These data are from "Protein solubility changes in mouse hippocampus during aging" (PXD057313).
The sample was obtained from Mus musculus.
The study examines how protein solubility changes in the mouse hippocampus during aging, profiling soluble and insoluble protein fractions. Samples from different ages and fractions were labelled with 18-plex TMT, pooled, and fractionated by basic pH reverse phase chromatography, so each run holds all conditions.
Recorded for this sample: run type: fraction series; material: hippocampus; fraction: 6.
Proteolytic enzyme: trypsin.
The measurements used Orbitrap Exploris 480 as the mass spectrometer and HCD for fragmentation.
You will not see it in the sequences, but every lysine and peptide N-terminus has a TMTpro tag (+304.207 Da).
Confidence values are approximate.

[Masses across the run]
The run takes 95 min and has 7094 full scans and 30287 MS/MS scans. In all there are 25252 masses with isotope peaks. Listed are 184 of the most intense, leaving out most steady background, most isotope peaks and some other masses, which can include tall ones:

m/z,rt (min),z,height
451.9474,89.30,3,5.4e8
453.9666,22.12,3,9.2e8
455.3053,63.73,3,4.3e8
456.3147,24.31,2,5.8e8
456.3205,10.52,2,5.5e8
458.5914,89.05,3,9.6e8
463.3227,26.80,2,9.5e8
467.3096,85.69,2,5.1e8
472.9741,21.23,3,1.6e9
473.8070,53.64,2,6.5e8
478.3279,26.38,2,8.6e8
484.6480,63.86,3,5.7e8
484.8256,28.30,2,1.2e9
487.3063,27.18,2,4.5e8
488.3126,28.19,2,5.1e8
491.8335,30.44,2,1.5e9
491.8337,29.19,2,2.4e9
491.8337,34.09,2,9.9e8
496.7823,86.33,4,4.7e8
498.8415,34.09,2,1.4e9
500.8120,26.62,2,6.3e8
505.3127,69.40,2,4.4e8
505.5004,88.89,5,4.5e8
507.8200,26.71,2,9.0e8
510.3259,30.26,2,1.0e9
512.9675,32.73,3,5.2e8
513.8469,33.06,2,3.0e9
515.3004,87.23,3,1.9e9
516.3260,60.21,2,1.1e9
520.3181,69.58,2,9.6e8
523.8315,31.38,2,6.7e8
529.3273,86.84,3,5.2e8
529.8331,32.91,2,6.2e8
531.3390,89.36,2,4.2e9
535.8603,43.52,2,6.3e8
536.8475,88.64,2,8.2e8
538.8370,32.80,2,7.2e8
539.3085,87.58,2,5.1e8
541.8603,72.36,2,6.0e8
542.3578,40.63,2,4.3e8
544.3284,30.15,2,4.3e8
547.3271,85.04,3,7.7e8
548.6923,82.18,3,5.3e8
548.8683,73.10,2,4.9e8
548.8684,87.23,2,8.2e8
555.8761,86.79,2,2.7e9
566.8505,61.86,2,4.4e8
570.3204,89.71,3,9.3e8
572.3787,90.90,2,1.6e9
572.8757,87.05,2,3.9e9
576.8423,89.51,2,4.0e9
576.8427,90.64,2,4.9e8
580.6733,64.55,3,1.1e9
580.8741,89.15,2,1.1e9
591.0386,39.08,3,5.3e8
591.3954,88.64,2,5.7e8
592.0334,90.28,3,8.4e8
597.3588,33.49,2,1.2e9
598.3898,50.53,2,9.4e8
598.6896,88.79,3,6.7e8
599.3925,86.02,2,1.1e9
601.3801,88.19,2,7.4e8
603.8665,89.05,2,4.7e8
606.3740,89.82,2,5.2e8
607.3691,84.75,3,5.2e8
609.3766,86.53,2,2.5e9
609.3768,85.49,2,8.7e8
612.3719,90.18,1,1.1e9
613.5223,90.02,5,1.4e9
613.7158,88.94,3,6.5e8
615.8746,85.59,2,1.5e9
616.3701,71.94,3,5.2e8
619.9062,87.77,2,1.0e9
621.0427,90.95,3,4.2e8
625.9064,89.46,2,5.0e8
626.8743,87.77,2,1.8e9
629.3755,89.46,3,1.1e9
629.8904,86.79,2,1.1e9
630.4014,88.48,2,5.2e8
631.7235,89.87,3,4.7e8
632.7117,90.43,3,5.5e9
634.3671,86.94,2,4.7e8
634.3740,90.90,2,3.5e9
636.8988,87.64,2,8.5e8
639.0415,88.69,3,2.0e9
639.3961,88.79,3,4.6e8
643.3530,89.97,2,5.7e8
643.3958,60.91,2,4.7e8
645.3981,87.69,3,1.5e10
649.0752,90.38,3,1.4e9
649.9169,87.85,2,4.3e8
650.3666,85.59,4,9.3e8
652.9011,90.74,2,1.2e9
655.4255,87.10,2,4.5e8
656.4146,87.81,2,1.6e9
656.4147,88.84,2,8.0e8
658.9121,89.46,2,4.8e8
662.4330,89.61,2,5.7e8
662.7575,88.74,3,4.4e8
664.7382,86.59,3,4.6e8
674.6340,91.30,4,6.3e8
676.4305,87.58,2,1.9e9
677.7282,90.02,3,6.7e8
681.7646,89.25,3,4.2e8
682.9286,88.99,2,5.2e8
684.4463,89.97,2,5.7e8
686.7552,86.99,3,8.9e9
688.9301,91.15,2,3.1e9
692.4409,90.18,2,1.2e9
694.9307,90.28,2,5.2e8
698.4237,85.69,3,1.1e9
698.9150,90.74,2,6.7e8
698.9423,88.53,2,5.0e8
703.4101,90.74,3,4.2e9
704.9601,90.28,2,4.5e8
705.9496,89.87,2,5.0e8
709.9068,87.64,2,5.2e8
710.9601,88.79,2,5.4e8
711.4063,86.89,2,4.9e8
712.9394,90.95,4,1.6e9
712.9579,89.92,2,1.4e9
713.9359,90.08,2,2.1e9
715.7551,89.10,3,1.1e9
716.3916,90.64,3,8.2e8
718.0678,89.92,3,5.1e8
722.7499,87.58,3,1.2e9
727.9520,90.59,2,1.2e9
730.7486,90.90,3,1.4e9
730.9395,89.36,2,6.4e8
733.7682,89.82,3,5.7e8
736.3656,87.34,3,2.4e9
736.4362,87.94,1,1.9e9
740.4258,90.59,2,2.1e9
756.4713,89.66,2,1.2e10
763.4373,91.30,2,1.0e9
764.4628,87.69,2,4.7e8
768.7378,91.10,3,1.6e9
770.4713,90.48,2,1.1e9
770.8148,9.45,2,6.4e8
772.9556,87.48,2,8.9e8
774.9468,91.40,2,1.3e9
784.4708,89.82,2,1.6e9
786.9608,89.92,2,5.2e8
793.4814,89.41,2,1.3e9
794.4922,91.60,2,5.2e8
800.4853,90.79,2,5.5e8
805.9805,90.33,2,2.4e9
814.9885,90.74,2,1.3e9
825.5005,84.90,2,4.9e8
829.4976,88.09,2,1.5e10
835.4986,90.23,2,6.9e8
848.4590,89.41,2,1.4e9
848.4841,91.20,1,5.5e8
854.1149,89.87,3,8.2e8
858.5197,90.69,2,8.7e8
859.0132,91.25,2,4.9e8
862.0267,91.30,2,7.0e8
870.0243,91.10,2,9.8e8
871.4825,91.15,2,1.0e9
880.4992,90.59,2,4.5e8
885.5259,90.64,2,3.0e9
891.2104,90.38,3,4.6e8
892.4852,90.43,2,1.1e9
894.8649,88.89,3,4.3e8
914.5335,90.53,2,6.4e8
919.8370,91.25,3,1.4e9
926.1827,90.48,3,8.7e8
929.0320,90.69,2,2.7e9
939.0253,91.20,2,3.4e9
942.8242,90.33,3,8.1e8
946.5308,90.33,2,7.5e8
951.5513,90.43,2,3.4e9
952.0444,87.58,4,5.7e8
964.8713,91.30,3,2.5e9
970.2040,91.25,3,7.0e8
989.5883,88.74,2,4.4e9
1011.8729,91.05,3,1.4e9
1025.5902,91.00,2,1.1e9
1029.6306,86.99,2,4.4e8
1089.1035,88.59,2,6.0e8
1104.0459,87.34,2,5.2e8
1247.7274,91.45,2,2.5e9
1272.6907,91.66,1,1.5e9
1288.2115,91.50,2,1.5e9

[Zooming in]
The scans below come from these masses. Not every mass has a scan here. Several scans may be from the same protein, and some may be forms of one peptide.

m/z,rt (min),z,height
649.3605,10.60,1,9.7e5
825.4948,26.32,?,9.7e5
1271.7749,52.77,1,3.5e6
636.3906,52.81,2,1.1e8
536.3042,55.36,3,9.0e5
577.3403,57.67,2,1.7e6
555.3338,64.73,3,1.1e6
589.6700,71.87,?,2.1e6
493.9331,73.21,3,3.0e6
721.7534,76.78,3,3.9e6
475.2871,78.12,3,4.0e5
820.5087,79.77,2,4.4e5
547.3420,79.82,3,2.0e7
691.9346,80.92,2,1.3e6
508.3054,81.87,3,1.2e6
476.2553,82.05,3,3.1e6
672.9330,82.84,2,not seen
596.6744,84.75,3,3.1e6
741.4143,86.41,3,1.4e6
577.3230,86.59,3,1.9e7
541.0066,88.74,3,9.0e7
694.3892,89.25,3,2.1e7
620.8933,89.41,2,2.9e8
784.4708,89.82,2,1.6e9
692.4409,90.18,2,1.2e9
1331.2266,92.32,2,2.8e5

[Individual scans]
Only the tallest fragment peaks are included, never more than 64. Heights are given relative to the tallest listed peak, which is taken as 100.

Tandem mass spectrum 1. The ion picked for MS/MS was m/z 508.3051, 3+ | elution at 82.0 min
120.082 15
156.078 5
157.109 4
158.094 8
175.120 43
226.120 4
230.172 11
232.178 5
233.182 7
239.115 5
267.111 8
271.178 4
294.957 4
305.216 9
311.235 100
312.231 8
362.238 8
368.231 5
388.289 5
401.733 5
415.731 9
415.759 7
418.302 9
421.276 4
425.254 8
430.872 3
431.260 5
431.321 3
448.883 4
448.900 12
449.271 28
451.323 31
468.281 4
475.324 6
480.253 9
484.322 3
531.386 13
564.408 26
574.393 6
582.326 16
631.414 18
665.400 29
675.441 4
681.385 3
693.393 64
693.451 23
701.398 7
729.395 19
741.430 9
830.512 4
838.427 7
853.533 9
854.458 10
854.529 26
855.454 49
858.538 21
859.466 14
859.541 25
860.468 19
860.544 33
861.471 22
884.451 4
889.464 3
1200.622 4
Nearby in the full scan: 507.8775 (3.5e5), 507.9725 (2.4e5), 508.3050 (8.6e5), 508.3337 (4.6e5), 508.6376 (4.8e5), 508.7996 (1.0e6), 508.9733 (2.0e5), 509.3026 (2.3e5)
Ranking:
1. GSPFHELK, 99%
Protein: Intermembrane lipid transfer protein VPS13C (Vps13c, Q8BX70)
Ion assignments: {"F immonium": 120.082, "intact tag": 305.216, "b1": 362.238, "b5^2": 415.731, "y4^2": 415.759, "a2": 421.276, "b2-18": 431.260, "b2": 449.271, "y1": 451.323, "b6^2": 480.253, "y2": 564.408, "a4": 665.400, "y3-18": 675.441, "b4": 693.393, "y3": 693.451, "y4": 830.512}

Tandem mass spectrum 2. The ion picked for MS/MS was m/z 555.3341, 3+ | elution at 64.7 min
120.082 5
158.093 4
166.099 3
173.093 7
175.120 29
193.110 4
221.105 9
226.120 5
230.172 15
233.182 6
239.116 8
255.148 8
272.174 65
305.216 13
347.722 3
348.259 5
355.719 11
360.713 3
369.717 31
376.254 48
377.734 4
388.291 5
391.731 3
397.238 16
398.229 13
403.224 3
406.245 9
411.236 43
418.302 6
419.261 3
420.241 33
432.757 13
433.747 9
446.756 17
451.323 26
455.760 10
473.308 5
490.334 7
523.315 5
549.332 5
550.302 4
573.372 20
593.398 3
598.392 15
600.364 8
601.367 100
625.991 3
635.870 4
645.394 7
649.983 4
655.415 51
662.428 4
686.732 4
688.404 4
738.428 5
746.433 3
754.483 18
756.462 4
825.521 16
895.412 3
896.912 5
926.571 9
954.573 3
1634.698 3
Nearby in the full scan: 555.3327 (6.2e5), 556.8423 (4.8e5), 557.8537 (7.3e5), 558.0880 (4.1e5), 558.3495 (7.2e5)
Ranking:
1. APQHTAVGFK, 99%
Protein: 26S proteasome non-ATPase regulatory subunit 3 (Psmd3, P14685)
Ion assignments: {"F immonium": 120.082, "int. TA": 173.093, "int. HT-18": 221.105, "int. PQ": 226.120, "int. HT": 239.116, "intact tag": 305.216, "a1": 348.259, "b4-18^2": 360.713, "b4^2": 369.717, "b1": 376.254, "b5-18^2": 411.236, "b5^2": 420.241, "b6-18^2": 446.756, "y1": 451.323, "b6^2": 455.760, "b2": 473.308, "y7-18^2": 523.315, "p-18^3": 549.332, "a3": 573.372, "y2": 598.392, "b3": 601.367, "y9-18^2": 635.870, "y3": 655.415, "b4": 738.428, "y4": 754.483, "y5": 825.521, "y6": 926.571}

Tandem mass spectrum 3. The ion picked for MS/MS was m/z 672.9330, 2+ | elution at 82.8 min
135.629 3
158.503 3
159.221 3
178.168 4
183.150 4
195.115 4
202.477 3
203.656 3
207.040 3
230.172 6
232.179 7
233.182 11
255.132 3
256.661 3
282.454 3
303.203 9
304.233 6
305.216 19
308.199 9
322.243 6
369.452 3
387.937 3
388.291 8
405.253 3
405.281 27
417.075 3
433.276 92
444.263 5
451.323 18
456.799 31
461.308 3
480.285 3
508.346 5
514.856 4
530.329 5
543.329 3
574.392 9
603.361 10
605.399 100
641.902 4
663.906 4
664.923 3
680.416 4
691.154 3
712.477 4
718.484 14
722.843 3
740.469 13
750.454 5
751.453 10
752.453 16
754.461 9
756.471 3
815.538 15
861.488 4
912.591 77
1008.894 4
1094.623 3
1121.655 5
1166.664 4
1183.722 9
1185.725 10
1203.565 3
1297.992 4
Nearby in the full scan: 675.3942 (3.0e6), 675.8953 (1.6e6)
Ranking:
1. QPPLPGK, 99%
Protein: Complement decay-accelerating factor, GPI-anchored (Cd55, Q61475)
Ion assignments: {"int. PP": 195.115, "intact tag": 305.216, "int. PPL": 308.199, "int. PPLP": 405.253, "a1": 405.281, "b1": 433.276, "y1": 451.323, "y6^2": 456.799, "y2": 508.346, "b2": 530.329, "y3": 605.399, "a4": 712.477, "y4": 718.484, "b4": 740.469, "y5": 815.538, "y6": 912.591}

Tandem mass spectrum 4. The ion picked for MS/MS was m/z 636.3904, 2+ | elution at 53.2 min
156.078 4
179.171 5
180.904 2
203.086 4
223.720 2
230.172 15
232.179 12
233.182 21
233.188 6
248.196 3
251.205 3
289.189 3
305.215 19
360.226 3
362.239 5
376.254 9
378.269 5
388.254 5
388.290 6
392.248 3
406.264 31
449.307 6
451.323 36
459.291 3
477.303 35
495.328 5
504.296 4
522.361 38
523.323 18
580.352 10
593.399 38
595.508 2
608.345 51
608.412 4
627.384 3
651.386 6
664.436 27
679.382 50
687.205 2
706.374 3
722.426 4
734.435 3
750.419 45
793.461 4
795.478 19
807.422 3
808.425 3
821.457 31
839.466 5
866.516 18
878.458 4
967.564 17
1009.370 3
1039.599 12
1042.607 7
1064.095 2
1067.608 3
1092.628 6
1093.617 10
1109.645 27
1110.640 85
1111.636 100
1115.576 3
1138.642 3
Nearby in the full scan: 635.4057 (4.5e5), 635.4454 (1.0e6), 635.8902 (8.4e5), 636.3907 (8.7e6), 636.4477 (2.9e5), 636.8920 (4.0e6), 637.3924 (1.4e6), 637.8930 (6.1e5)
Ranking:
1. TAMAAAK, 99%
Protein: Large ribosomal subunit protein eL24 (Rpl24, Q8BP67)
Ion assignments: {"int. AM": 203.086, "intact tag": 305.215, "a1": 378.269, "b1": 406.264, "a2": 449.307, "y1": 451.323, "b2-18": 459.291, "b2": 477.303, "y2": 522.361, "a3": 580.352, "y3": 593.399, "b3": 608.345, "p-18^2": 627.384, "a4": 651.386, "y4": 664.436, "b4": 679.382, "a5": 722.426, "b5": 750.419, "a6": 793.461, "y5": 795.478, "b6": 821.457, "y6": 866.516}

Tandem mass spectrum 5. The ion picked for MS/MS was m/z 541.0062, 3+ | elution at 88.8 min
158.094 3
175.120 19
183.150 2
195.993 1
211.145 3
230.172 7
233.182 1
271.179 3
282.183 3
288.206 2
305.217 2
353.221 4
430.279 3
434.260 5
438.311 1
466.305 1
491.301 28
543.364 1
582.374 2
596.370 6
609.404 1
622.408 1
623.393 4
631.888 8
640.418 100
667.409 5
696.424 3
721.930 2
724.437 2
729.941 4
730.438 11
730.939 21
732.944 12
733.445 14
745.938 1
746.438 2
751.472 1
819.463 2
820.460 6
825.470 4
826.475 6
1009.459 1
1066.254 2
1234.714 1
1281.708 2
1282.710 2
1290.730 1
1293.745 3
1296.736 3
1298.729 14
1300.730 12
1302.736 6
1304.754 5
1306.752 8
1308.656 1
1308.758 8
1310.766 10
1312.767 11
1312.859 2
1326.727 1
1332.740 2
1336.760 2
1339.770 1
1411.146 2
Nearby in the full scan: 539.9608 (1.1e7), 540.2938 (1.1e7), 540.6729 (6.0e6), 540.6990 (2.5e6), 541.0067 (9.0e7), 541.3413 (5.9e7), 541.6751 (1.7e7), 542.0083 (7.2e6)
Ranking:
1. EKDPLAALR, 99%
Protein: E3 ubiquitin-protein ligase UBR4 (Ubr4, A2AN08)
Ion assignments: {"y1-17": 158.094, "y1": 175.120, "int. PL-28": 183.150, "int. PL": 211.145, "y2-17": 271.179, "int. PLA": 282.183, "y2": 288.206, "intact tag": 305.217, "int. PLAA": 353.221, "y4": 430.279, "b1": 434.260, "int. PLAAL": 466.305, "b3^2": 491.301, "y5": 543.364, "b5^2": 596.370, "y6-17": 623.393, "b6^2": 631.888, "y6": 640.418, "b7^2": 667.409}

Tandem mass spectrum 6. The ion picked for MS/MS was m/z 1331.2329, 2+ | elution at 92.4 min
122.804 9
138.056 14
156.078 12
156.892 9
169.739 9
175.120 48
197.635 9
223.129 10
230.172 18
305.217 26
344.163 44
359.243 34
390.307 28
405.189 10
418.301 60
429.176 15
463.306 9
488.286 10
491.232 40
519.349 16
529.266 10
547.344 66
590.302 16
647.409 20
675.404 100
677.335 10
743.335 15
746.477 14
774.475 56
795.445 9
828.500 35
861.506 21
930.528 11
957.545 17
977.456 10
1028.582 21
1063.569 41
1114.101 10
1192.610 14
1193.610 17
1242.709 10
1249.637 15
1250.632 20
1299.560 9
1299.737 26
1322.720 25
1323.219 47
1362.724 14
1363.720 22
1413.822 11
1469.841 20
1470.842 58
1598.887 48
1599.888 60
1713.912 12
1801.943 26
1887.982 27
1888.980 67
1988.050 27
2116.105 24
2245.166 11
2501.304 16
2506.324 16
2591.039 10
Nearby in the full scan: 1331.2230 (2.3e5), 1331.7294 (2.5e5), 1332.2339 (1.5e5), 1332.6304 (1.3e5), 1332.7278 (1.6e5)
Ranking:
1. LEQVSSDEGIGTLAENLLEALR, 99%
Protein: E3 ubiquitin-protein ligase UBR4 (Ubr4, A2AN08)
Ion assignments: {"y1": 175.120, "intact tag": 305.217, "y3": 359.243, "a1": 390.307, "b1": 418.301, "y4": 488.286, "a2": 519.349, "b2": 547.344, "a3": 647.409, "b3": 675.404, "a4": 746.477, "b4": 774.475, "y7": 828.500, "b5": 861.506, "b6-18": 930.528, "y8": 957.545, "y9": 1028.582, "b7": 1063.569, "b8": 1192.610, "b8 isotope": 1193.610, "y11": 1242.709, "b9": 1249.637, "b9 isotope": 1250.632, "y12": 1299.737, "p-17^2": 1322.720, "p-17^2 isotope": 1323.219, "b10": 1362.724, "b10 isotope": 1363.720, "y14": 1469.841, "y15": 1598.887, "y15 isotope": 1599.888, "y16": 1713.912, "y18": 1887.982}

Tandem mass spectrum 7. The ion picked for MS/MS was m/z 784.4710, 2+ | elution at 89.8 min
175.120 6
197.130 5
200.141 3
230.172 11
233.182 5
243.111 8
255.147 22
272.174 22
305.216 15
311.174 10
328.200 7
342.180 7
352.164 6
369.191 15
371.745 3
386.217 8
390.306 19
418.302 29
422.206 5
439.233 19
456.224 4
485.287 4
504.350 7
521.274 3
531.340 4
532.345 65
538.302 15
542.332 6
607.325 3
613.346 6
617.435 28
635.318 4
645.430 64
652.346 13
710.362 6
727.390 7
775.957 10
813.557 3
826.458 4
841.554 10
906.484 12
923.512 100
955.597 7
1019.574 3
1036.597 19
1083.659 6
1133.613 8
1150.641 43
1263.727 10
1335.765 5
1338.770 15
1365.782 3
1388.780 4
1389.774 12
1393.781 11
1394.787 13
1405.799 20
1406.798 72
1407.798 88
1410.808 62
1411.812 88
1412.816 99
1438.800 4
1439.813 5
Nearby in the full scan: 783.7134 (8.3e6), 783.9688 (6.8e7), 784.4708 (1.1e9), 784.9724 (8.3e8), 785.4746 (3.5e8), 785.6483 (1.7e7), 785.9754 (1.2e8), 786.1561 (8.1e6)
Ranking:
1. LNIPVNQVNPR, 99%
Protein: Sodium/potassium-transporting ATPase subunit alpha-1 (Atp1a1, Q8VDN2)
Ion assignments: {"y1": 175.120, "int. PV": 197.130, "int. NQ": 243.111, "y2-17": 255.147, "y2": 272.174, "intact tag": 305.216, "int. PVN": 311.174, "int. VNQ": 342.180, "y3-17": 369.191, "y3": 386.217, "a1": 390.306, "b1": 418.302, "int. PVNQ": 439.233, "int. NQVN": 456.224, "y4": 485.287, "a2": 504.350, "b2": 532.345, "int. PVNQV": 538.302, "y5": 613.346, "a3": 617.435, "b3": 645.430, "int. PVNQVN": 652.346, "y6-17": 710.362, "y6": 727.390, "p-17^2": 775.957, "a5": 813.557, "y7": 826.458, "b5": 841.554, "y8-17": 906.484, "y8": 923.512, "b6": 955.597, "y9-17": 1019.574, "y9": 1036.597, "b7": 1083.659, "y10-17": 1133.613, "y10": 1150.641}

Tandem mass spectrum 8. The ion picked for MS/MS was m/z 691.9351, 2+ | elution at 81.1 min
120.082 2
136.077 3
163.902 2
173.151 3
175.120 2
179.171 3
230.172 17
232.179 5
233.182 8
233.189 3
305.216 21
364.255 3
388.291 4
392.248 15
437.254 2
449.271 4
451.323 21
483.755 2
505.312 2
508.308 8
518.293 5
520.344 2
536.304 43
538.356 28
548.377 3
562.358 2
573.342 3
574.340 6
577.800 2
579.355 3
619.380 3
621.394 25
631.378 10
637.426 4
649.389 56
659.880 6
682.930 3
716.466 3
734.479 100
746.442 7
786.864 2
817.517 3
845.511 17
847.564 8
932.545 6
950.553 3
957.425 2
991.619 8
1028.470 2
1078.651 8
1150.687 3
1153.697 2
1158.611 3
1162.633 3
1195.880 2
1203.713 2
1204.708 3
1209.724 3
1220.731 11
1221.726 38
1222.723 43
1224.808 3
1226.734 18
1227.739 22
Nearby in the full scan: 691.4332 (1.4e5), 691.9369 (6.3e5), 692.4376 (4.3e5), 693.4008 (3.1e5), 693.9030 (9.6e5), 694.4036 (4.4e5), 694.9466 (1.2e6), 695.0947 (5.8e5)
Ranking:
1. SGSLPVSK, 99%
Protein: tRNA-queuosine alpha-mannosyltransferase (Gtdc1, Q8BW56)
Ion assignments: {"intact tag": 305.216, "a1": 364.255, "b1": 392.248, "b2": 449.271, "y1": 451.323, "a3": 508.308, "b3-18": 518.293, "y2-18": 520.344, "b3": 536.304, "y2": 538.356, "a4": 621.394, "b4-18": 631.378, "y3": 637.426, "b4": 649.389, "p-18^2": 682.930, "y4-18": 716.466, "y4": 734.479, "b5": 746.442, "a6": 817.517, "b6": 845.511, "y5": 847.564, "b7": 932.545, "y7": 991.619}

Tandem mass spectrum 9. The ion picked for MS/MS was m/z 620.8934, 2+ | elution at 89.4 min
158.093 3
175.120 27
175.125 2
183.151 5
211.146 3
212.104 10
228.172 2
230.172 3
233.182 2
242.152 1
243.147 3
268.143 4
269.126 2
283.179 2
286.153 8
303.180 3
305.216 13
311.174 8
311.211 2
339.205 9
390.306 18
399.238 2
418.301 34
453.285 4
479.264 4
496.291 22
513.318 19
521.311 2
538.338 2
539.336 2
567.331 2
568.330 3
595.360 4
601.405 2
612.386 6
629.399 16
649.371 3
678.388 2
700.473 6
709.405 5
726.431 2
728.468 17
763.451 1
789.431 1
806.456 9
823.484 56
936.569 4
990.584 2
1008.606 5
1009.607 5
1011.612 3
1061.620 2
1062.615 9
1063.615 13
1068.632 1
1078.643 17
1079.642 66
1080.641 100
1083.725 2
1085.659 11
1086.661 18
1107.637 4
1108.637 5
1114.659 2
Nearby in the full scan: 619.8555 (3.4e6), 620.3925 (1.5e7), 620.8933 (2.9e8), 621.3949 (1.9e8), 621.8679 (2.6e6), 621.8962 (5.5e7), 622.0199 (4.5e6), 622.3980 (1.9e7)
Ranking:
1. LPNVPLQR, 99%
Protein: Regulating synaptic membrane exocytosis 1 (Rims1, F6VBV0)
Ion assignments: {"y1-17": 158.093, "y1": 175.120, "int. PL-28": 183.151, "int. PL": 211.146, "int. PN": 212.104, "int. LQ": 242.152, "y2-17": 286.153, "y2": 303.180, "intact tag": 305.216, "int. PNV": 311.174, "int. PLQ": 339.205, "a1": 390.306, "y3-17": 399.238, "b1": 418.301, "y4-17": 496.291, "y4": 513.318, "int. PNVPL": 521.311, "y5-17": 595.360, "a3": 601.405, "y5": 612.386, "b3": 629.399, "int. PNVPLQ": 649.371, "a4": 700.473, "y6-17": 709.405, "y6": 726.431, "b4": 728.468, "y7-17": 806.456, "y7": 823.484}

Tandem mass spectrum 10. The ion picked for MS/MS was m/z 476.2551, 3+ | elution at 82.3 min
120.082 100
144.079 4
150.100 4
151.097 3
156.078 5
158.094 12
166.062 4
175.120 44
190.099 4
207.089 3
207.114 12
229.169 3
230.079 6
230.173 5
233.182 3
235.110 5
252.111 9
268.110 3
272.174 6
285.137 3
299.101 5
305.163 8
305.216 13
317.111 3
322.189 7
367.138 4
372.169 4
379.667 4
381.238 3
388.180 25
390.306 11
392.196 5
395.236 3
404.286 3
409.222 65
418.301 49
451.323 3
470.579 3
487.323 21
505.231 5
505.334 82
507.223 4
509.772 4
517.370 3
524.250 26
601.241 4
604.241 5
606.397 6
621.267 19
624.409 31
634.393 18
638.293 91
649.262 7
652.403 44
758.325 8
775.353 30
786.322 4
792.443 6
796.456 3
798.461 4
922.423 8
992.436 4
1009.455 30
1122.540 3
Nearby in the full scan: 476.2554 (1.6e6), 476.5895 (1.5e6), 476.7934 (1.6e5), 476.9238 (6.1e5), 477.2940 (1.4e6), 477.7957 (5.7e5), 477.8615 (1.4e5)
Ranking:
1. LSFHNDSFR, 99%
Protein: Intermembrane lipid transfer protein VPS13C (Vps13c, Q8BX70)
Ion assignments: {"F immonium": 120.082, "y1-17": 158.094, "y1": 175.120, "int. SF-28": 207.114, "int. ND": 230.079, "int. SF": 235.110, "int. HN": 252.111, "int. FH": 285.137, "int. NDS-18": 299.101, "y2-17": 305.163, "intact tag": 305.216, "int. NDS": 317.111, "y2": 322.189, "int. HND": 367.138, "int. SFH": 372.169, "y6-17^2": 379.667, "y6^2": 388.180, "a1": 390.306, "y3-17": 392.196, "b4^2": 395.236, "y3": 409.222, "b1": 418.301, "p-17^3": 470.579, "b2-18": 487.323, "y8^2": 505.231, "b2": 505.334, "y4-17": 507.223, "b6^2": 509.772, "y4": 524.250, "y5-17": 621.267, "a3": 624.409, "b3-18": 634.393, "y5": 638.293, "b3": 652.403, "y6-17": 758.325, "y6": 775.353, "y7": 922.423, "y8-17": 992.436, "y8": 1009.455}

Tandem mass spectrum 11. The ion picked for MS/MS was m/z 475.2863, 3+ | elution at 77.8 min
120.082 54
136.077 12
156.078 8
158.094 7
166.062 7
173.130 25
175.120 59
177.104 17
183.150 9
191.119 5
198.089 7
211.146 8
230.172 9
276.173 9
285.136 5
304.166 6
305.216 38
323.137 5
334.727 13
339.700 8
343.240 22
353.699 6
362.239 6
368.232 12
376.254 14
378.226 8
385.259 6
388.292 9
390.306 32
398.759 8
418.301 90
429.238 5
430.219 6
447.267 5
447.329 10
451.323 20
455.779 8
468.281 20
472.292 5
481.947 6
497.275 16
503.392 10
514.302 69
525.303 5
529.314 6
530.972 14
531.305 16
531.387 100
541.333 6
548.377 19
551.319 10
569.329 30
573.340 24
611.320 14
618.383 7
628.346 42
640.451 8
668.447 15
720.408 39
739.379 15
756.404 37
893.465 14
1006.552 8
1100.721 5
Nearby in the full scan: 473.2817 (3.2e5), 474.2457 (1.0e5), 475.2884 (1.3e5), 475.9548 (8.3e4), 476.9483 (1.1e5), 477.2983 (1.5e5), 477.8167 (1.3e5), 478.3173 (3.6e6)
Ranking:
1. LLHQNPLER, 99%
Protein: Microtubule-associated serine/threonine-protein kinase 2 (Mast2, Q60592)
Ion assignments: {"y1-17": 158.094, "y1": 175.120, "int. PL-28": 183.150, "int. PL": 211.146, "y2": 304.166, "intact tag": 305.216, "b3^2": 334.727, "a1": 390.306, "b4^2": 398.759, "b1": 418.301, "b5-17^2": 447.267, "b5^2": 455.779, "y4-17": 497.275, "a2": 503.392, "y4": 514.302, "b2": 531.387, "y5-17": 611.320, "y5": 628.346, "a3": 640.451, "b3": 668.447, "y6-17": 739.379, "y6": 756.404, "y7": 893.465, "y8": 1006.552}

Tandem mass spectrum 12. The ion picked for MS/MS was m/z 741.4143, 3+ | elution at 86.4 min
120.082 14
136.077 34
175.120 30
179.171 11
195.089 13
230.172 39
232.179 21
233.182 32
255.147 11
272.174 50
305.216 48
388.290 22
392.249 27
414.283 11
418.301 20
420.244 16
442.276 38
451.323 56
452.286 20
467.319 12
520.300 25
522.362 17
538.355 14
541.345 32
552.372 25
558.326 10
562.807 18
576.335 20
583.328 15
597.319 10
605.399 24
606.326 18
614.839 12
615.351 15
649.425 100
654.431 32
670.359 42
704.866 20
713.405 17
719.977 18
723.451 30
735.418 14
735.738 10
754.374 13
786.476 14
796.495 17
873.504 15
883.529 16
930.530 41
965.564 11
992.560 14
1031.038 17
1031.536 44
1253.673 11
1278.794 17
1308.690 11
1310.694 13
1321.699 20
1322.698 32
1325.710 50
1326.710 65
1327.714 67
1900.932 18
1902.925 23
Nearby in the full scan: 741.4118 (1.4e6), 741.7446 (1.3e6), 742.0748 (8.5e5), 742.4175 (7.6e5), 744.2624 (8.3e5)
Ranking:
1. SPSPLSGHGSQSFPTK, 99%
Protein: Microtubule-associated serine/threonine-protein kinase 2 (Mast2, Q60592)
Ion assignments: {"F immonium": 120.082, "intact tag": 305.216, "b1": 392.249, "y1": 451.323, "y2": 552.372, "b3-18": 558.326, "b9^2": 562.807, "b3": 576.335, "b10-18^2": 597.319, "b10^2": 606.326, "y3": 649.425, "b11^2": 670.359, "b12-18^2": 704.866, "p-17^3": 735.738, "b5": 786.476, "y4": 796.495, "b6": 873.504, "y5": 883.529, "b7": 930.530, "b11-18": 1321.699}

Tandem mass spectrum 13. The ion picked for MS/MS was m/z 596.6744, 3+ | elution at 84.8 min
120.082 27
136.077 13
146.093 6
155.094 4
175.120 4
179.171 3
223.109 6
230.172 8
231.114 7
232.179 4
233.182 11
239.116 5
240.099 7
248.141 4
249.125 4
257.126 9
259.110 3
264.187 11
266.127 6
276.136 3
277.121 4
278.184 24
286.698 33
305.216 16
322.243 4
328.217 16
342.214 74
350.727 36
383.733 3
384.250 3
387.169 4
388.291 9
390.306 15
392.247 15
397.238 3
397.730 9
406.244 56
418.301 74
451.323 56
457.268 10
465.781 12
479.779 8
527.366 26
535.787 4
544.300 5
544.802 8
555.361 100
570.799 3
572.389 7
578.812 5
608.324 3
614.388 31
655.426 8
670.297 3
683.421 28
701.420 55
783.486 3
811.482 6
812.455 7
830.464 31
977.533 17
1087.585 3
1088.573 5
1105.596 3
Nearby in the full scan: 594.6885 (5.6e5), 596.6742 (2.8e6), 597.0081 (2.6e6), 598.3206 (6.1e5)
Ranking:
1. LHQQFESYK, 99%
Protein: Regulating synaptic membrane exocytosis 1 (Rims1, F6VBV0)
Ion assignments: {"F immonium": 120.082, "Y immonium": 136.077, "int. QF-28": 248.141, "int. FE-28": 249.125, "int. QQ": 257.126, "int. FE-18": 259.110, "int. HQ": 266.127, "int. QF": 276.136, "int. FE": 277.121, "b2^2": 278.184, "intact tag": 305.216, "b3^2": 342.214, "a1": 390.306, "b4-18^2": 397.238, "b4-17^2": 397.730, "b4^2": 406.244, "b1": 418.301, "y1": 451.323, "b5^2": 479.779, "a2": 527.366, "b6-17^2": 535.787, "b6^2": 544.300, "b2": 555.361, "b7-18^2": 578.812, "y7-18^2": 608.324, "y2": 614.388, "a3": 655.426, "b3": 683.421, "y3": 701.420, "a4": 783.486, "b4": 811.482, "y4-18": 812.455, "y4": 830.464, "y5": 977.533, "b6": 1087.585, "y6-17": 1088.573, "y6": 1105.596}

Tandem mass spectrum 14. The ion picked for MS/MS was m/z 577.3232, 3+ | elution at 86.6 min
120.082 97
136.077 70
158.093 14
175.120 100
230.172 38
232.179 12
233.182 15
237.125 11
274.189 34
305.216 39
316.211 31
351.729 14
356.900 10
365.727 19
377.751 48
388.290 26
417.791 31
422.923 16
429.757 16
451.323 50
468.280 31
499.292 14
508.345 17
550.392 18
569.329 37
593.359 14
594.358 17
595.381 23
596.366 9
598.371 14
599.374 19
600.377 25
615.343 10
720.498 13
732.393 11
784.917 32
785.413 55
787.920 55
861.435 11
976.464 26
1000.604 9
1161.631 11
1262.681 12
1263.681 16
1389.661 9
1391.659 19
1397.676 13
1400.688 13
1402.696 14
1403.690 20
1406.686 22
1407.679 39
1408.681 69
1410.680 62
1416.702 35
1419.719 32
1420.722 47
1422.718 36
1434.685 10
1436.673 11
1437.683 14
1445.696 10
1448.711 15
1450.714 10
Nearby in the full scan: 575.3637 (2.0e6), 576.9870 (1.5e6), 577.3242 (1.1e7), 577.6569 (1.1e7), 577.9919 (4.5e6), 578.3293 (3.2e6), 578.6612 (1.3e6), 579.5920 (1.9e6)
Ranking:
1. YTYEDFKR, 99%
Protein: Receptor-type tyrosine-protein phosphatase eta (Ptprj, Q64455)
Ion assignments: {"F immonium": 120.082, "Y immonium": 136.077, "y1-17": 158.093, "y1": 175.120, "intact tag": 305.216, "y3^2": 377.751, "b1": 468.280, "b2": 569.329, "b3": 732.393, "b4": 861.435, "b5": 976.464, "y6": 1161.631, "y7": 1262.681, "y7 isotope": 1263.681}

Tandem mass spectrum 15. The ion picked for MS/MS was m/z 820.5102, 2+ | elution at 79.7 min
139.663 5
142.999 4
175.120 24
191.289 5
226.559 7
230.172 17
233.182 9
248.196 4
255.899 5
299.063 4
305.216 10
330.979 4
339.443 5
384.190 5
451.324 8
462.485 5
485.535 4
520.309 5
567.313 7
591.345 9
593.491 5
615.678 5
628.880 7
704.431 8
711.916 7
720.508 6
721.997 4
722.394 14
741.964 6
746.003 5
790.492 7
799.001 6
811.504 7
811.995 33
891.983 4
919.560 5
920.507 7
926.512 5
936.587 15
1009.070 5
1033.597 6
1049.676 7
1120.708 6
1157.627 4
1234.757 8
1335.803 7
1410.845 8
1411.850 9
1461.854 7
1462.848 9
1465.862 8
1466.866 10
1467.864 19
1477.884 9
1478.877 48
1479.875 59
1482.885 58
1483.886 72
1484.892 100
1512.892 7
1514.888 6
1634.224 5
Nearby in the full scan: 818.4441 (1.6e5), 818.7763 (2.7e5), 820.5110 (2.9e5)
Ranking:
1. TNAISEIKR, 99%
Protein: Drebrin-like protein (Dbnl, Q62418)
Ion assignments: {"y1": 175.120, "intact tag": 305.216, "b2": 520.309, "b3": 591.345, "b4": 704.431, "y3": 720.508, "p-18^2": 811.504, "p-17^2": 811.995, "y5-17": 919.560, "b6": 920.507, "y5": 936.587, "b7": 1033.597, "y6": 1049.676, "y7": 1120.708, "y8": 1234.757}

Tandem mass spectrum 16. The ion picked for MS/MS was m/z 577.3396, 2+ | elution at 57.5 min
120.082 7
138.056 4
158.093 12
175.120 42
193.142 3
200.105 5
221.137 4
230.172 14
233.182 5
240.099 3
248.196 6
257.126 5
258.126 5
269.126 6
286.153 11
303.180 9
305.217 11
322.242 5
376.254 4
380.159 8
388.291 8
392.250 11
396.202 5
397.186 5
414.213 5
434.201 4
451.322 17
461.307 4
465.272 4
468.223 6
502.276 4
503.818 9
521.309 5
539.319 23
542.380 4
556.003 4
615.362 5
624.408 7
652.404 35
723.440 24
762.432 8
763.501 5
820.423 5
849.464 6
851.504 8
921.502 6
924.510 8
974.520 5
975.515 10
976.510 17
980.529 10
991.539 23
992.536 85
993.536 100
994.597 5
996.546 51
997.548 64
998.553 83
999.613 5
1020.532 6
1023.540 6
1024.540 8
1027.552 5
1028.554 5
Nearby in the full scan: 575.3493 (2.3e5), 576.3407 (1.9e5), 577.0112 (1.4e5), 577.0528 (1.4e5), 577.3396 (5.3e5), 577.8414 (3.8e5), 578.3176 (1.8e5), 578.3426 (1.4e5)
Ranking:
1. SFLAQQR, 99%
Protein: Protein Hook homolog 1 (Hook1, Q8BIL5) (or a close relative)
Ion assignments: {"F immonium": 120.082, "y1-17": 158.093, "y1": 175.120, "y2-17": 286.153, "y2": 303.180, "intact tag": 305.217, "b1": 392.250, "y3-17": 414.213, "y4": 502.276, "b2-18": 521.309, "b2": 539.319, "y5": 615.362, "a3": 624.408, "b3": 652.404, "b4": 723.440, "y6": 762.432, "b5": 851.504}

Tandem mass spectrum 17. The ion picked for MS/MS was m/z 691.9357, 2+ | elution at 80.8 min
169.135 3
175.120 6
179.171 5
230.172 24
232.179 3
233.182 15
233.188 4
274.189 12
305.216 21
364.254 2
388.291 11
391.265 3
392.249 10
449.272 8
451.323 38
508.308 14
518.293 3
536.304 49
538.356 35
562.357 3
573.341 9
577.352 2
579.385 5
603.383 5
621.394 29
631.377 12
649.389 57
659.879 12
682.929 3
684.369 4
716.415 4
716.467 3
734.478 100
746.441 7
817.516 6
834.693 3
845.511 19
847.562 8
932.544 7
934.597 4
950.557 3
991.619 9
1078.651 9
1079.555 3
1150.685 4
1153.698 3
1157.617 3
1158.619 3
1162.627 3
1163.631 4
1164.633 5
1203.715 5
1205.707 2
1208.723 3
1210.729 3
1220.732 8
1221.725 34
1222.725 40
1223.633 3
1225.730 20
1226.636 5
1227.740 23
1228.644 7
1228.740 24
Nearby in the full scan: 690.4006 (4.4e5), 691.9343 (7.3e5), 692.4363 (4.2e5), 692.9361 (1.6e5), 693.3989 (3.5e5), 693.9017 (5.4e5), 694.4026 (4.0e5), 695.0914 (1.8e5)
The same precursor as scan 8 and at about the same time. Recurring here: that scan's b5, b6, b7, y1, y2, y4, y5 and y7.
Ranking:
1. SGSLPVSK, 99%
Protein: tRNA-queuosine alpha-mannosyltransferase (Gtdc1, Q8BW56)
Ion assignments: {"intact tag": 305.216, "a1": 364.254, "b1": 392.249, "b2": 449.272, "y1": 451.323, "a3": 508.308, "b3-18": 518.293, "b3": 536.304, "y2": 538.356, "a4": 621.394, "b4-18": 631.377, "b4": 649.389, "p-18^2": 682.929, "y4-18": 716.467, "y4": 734.478, "b5": 746.441, "a6": 817.516, "b6": 845.511, "y5": 847.562, "b7": 932.544, "y6": 934.597, "y7": 991.619}

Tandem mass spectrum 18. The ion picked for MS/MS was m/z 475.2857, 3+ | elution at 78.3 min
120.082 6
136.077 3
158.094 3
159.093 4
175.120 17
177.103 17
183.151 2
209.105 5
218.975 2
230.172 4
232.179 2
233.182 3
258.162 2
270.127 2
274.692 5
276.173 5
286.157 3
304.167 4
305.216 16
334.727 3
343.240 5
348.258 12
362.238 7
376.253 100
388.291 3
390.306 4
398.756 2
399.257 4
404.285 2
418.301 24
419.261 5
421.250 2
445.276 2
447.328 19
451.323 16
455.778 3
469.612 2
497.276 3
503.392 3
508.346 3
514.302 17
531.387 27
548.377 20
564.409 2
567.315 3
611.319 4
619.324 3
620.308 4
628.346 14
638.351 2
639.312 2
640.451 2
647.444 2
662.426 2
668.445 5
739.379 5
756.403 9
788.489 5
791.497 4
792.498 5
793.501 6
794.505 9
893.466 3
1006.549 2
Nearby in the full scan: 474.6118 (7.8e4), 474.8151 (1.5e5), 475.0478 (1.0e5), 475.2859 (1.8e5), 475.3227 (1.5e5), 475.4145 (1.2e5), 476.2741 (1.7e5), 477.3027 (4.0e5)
Same precursor as scan 11. Shared peaks include that scan's b5^2, y1, y2, y4, y5, y6, y7 and y8.
Ranking:
1. LLHQNPLER, 99%
Protein: Microtubule-associated serine/threonine-protein kinase 2 (Mast2, Q60592)
Ion assignments: {"y1-17": 158.094, "y1": 175.120, "y2": 304.167, "intact tag": 305.216, "b3^2": 334.727, "a1": 390.306, "b4^2": 398.756, "b1": 418.301, "b5^2": 455.778, "p-17^3": 469.612, "y4-17": 497.276, "a2": 503.392, "y4": 514.302, "b2": 531.387, "y5-17": 611.319, "y5": 628.346, "a3": 640.451, "b3": 668.445, "y6-17": 739.379, "y6": 756.403, "y7": 893.466, "y8": 1006.549}

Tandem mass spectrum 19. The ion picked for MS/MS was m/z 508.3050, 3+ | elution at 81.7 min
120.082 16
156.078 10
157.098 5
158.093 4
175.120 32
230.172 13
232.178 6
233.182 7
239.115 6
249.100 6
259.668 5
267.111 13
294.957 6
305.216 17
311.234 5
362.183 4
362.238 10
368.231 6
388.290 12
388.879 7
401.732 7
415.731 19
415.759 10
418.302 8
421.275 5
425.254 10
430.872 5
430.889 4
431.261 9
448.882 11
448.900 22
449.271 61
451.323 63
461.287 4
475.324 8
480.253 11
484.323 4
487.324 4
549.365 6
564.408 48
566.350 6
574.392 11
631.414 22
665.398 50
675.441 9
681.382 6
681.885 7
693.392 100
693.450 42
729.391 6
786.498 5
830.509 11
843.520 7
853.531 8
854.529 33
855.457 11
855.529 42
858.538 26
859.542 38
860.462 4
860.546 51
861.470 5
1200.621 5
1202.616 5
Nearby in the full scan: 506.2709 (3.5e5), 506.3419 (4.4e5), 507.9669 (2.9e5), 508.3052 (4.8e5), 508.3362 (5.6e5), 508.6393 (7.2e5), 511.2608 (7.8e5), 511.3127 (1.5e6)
The same precursor as scan 1 and at about the same time. Shared peaks include that scan's b4, b5^2, b6^2, y1, y2, y3, y4 and y4^2.
Ranking:
1. GSPFHELK, 99%
Protein: Intermembrane lipid transfer protein VPS13C (Vps13c, Q8BX70)
Ion assignments: {"F immonium": 120.082, "int. HE-28": 239.115, "int. HE-18": 249.100, "int. HE": 267.111, "intact tag": 305.216, "b1": 362.238, "b5^2": 415.731, "y4^2": 415.759, "a2": 421.275, "b2-18": 431.261, "b2": 449.271, "y1": 451.323, "b6^2": 480.253, "y2": 564.408, "a4": 665.398, "y3-18": 675.441, "b4": 693.392, "y3": 693.450, "y4": 830.509}

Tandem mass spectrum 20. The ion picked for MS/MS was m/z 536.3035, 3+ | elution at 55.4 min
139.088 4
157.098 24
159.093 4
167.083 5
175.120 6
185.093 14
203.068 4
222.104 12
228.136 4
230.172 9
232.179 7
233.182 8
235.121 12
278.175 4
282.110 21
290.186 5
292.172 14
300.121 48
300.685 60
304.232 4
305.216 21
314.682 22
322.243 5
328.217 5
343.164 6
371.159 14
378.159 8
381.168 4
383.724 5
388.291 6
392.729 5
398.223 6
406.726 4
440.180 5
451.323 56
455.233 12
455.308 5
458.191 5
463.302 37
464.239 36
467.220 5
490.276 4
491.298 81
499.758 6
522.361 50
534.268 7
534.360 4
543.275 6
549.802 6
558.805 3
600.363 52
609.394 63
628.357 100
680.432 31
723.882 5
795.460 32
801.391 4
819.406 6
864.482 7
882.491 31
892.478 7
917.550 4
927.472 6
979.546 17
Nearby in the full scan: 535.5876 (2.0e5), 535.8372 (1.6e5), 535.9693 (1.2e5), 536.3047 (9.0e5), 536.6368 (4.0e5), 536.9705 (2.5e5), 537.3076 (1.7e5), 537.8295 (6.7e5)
Ranking:
1. WHPSDASAK, 99%
Protein: Tuftelin-interacting protein 11 (Tfip11, Q9ERA6)
Ion assignments: {"int. PS-28": 157.098, "W immonium": 159.093, "int. PS-18": 167.083, "int. PS": 185.093, "int. SD": 203.068, "int. HP": 235.121, "int. PSD-18": 282.110, "int. PSD": 300.121, "intact tag": 305.216, "b2^2": 314.682, "int. PSDA": 371.159, "b4^2": 406.726, "y1": 451.323, "b5-18^2": 455.233, "int. PSDAS": 458.191, "a1": 463.302, "b5^2": 464.239, "y7^2": 490.276, "b1": 491.298, "b6^2": 499.758, "y2": 522.361, "b7-18^2": 534.268, "b7^2": 543.275, "y8-18^2": 549.802, "y8^2": 558.805, "a2": 600.363, "y3": 609.394, "b2": 628.357, "y4": 680.432, "y5": 795.460, "y6-18": 864.482, "y6": 882.491, "b5": 927.472, "y7": 979.546}

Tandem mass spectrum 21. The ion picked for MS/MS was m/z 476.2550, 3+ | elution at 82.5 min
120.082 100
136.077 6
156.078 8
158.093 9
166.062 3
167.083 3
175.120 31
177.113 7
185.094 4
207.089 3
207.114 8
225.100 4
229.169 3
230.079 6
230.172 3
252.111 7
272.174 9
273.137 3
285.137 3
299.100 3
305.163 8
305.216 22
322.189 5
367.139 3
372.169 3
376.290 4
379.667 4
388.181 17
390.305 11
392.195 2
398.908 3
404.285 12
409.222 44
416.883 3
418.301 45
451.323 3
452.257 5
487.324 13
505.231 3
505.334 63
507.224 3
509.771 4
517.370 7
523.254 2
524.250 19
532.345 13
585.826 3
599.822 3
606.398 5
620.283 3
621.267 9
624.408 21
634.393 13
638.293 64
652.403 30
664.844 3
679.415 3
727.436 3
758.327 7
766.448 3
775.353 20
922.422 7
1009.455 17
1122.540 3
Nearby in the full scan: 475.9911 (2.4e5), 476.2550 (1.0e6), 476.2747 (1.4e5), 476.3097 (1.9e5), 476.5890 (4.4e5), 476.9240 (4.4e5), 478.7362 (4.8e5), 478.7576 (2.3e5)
Same precursor as scan 10 and at about the same time. Recurring here: scan 10's y3, y4, y5, y6, y6^2, y7, y8 and y8^2.
Ranking:
1. LSFHNDSFR, 99%
Protein: Intermembrane lipid transfer protein VPS13C (Vps13c, Q8BX70)
Ion assignments: {"F immonium": 120.082, "y1-17": 158.093, "y1": 175.120, "int. ND": 230.079, "int. HN": 252.111, "int. FH": 285.137, "y2-17": 305.163, "intact tag": 305.216, "y2": 322.189, "int. HND": 367.139, "int. SFH": 372.169, "y6-17^2": 379.667, "y6^2": 388.181, "a1": 390.305, "y3-17": 392.195, "y3": 409.222, "b1": 418.301, "b5^2": 452.257, "b2-18": 487.324, "y8^2": 505.231, "b2": 505.334, "y4-17": 507.224, "b6^2": 509.771, "y4": 524.250, "y5-18": 620.283, "y5-17": 621.267, "a3": 624.408, "b3-18": 634.393, "y5": 638.293, "b3": 652.403, "y6-17": 758.327, "y6": 775.353, "y7": 922.422, "y8": 1009.455}

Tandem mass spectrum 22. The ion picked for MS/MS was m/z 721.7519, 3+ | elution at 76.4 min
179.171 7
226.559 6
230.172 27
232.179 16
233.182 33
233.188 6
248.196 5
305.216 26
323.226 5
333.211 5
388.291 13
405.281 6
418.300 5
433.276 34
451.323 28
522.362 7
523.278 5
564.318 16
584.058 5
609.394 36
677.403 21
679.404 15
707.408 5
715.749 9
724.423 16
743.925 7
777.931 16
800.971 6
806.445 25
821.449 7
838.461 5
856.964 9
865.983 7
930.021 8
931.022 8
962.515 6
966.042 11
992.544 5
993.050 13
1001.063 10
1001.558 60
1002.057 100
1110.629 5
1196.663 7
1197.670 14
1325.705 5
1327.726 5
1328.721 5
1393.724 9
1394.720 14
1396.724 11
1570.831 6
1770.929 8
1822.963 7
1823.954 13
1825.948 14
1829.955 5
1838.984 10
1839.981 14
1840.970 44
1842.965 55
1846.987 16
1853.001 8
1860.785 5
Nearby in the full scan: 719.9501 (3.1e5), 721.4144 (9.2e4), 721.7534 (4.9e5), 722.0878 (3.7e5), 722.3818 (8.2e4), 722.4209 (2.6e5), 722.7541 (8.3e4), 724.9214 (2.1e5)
Ranking:
1. QMLESNKDSAK, 99%
Protein: AP-3 complex subunit beta-1 (Ap3b1, Q9Z1T1)
Ion assignments: {"intact tag": 305.216, "a1": 405.281, "b1": 433.276, "y1": 451.323, "y2": 522.362, "b2": 564.318, "y3": 609.394, "b3": 677.403, "y7^2": 679.404, "p-18^3": 715.749, "y4": 724.423, "y8^2": 743.925, "b8^2": 777.931, "b4": 806.445, "b9^2": 821.449, "b10^2": 856.964, "y10^2": 865.983}

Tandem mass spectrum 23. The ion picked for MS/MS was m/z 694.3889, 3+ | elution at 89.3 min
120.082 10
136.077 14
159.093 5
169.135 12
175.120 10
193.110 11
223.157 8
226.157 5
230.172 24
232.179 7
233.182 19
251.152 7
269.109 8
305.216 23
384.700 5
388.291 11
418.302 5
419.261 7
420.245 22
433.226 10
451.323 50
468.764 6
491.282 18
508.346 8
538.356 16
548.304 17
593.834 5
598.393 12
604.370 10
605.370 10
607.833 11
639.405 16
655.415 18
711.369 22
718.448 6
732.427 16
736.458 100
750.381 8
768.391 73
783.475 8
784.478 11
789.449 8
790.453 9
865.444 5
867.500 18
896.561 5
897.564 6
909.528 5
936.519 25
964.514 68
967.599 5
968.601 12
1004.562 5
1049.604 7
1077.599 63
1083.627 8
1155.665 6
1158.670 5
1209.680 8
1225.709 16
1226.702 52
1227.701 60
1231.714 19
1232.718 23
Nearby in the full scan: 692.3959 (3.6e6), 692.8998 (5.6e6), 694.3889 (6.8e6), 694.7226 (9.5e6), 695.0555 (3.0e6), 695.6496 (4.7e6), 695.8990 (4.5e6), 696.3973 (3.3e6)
Ranking:
1. NEYGPVLHMPTSK, 99%
Protein: Pleiotropic regulator 1 (Plrg1, Q922V4)
Ion assignments: {"Y immonium": 136.077, "int. LH-28": 223.157, "int. LH": 251.152, "int. HM": 269.109, "intact tag": 305.216, "b1": 419.261, "y1": 451.323, "y2": 538.356, "b2": 548.304, "b8^2": 607.833, "y3": 639.405, "b3": 711.369, "y4-18": 718.448, "y4": 736.458, "b4-18": 750.381, "b4": 768.391, "b5": 865.444, "y5": 867.500, "b6": 964.514, "y6": 1004.562, "a7": 1049.604, "b7": 1077.599}
Looks chimeric with: DALQGFK (2+), giving b2 491.282, y2 598.393, b3 604.370, y3 655.415, b4 732.427, y4 783.475, b5 789.449, y5 896.561, b6 936.519, y6 967.599

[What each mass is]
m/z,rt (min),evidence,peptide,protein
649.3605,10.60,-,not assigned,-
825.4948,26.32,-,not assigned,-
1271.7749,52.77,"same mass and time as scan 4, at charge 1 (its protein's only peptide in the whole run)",TAMAAAK,Rpl24 (rests on one peptide)
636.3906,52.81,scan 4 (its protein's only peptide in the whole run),TAMAAAK,Rpl24 (rests on one peptide)
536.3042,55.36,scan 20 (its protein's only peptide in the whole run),WHPSDASAK,Tfip11 (rests on one peptide)
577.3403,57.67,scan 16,SFLAQQR,Hook1 (or a close relative)
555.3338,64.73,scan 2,APQHTAVGFK,Psmd3
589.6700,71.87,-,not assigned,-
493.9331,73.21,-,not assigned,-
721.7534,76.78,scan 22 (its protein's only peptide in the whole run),QMLESNKDSAK,Ap3b1 (rests on one peptide)
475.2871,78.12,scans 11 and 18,LLHQNPLER,Mast2
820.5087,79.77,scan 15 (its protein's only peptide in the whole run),TNAISEIKR,Dbnl (rests on one peptide)
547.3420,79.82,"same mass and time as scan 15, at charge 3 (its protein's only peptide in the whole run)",TNAISEIKR,Dbnl (rests on one peptide)
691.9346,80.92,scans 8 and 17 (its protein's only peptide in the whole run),SGSLPVSK,Gtdc1 (rests on one peptide)
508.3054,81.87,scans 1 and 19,GSPFHELK,Vps13c
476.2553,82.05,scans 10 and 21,LSFHNDSFR,Vps13c
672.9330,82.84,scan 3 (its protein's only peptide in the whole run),QPPLPGK,Cd55 (rests on one peptide)
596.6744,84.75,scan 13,LHQQFESYK,Rims1
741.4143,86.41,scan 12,SPSPLSGHGSQSFPTK,Mast2
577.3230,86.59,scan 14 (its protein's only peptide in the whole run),YTYEDFKR,Ptprj (rests on one peptide)
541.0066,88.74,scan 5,EKDPLAALR,Ubr4
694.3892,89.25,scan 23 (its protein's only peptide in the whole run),NEYGPVLHMPTSK,Plrg1 (rests on one peptide)
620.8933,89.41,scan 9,LPNVPLQR,Rims1
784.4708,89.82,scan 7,LNIPVNQVNPR,Atp1a1
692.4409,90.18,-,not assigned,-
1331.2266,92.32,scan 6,LEQVSSDEGIGTLAENLLEALR,Ubr4

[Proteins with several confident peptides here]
- Scans 1, 10, 19 and 21: 2 peptides of Intermembrane lipid transfer protein VPS13C (Vps13c, Q8BX70). These scans cover residues 1444-1451 and 1955-1963 of its 3748 residues.
- Scans 5 and 6: 2 peptides of E3 ubiquitin-protein ligase UBR4 (Ubr4, A2AN08). These scans cover residues 435-443 and 4748-4769 of its 5180 residues.
- Scans 9 and 13: 2 peptides of Regulating synaptic membrane exocytosis 1 (Rims1, F6VBV0). These scans cover residues 107-115 and 982-989 of its 1666 residues.
- Scans 11, 12 and 18: 2 peptides of Microtubule-associated serine/threonine-protein kinase 2 (Mast2, Q60592). These scans cover residues 703-711 and 1300-1315 of its 1734 residues.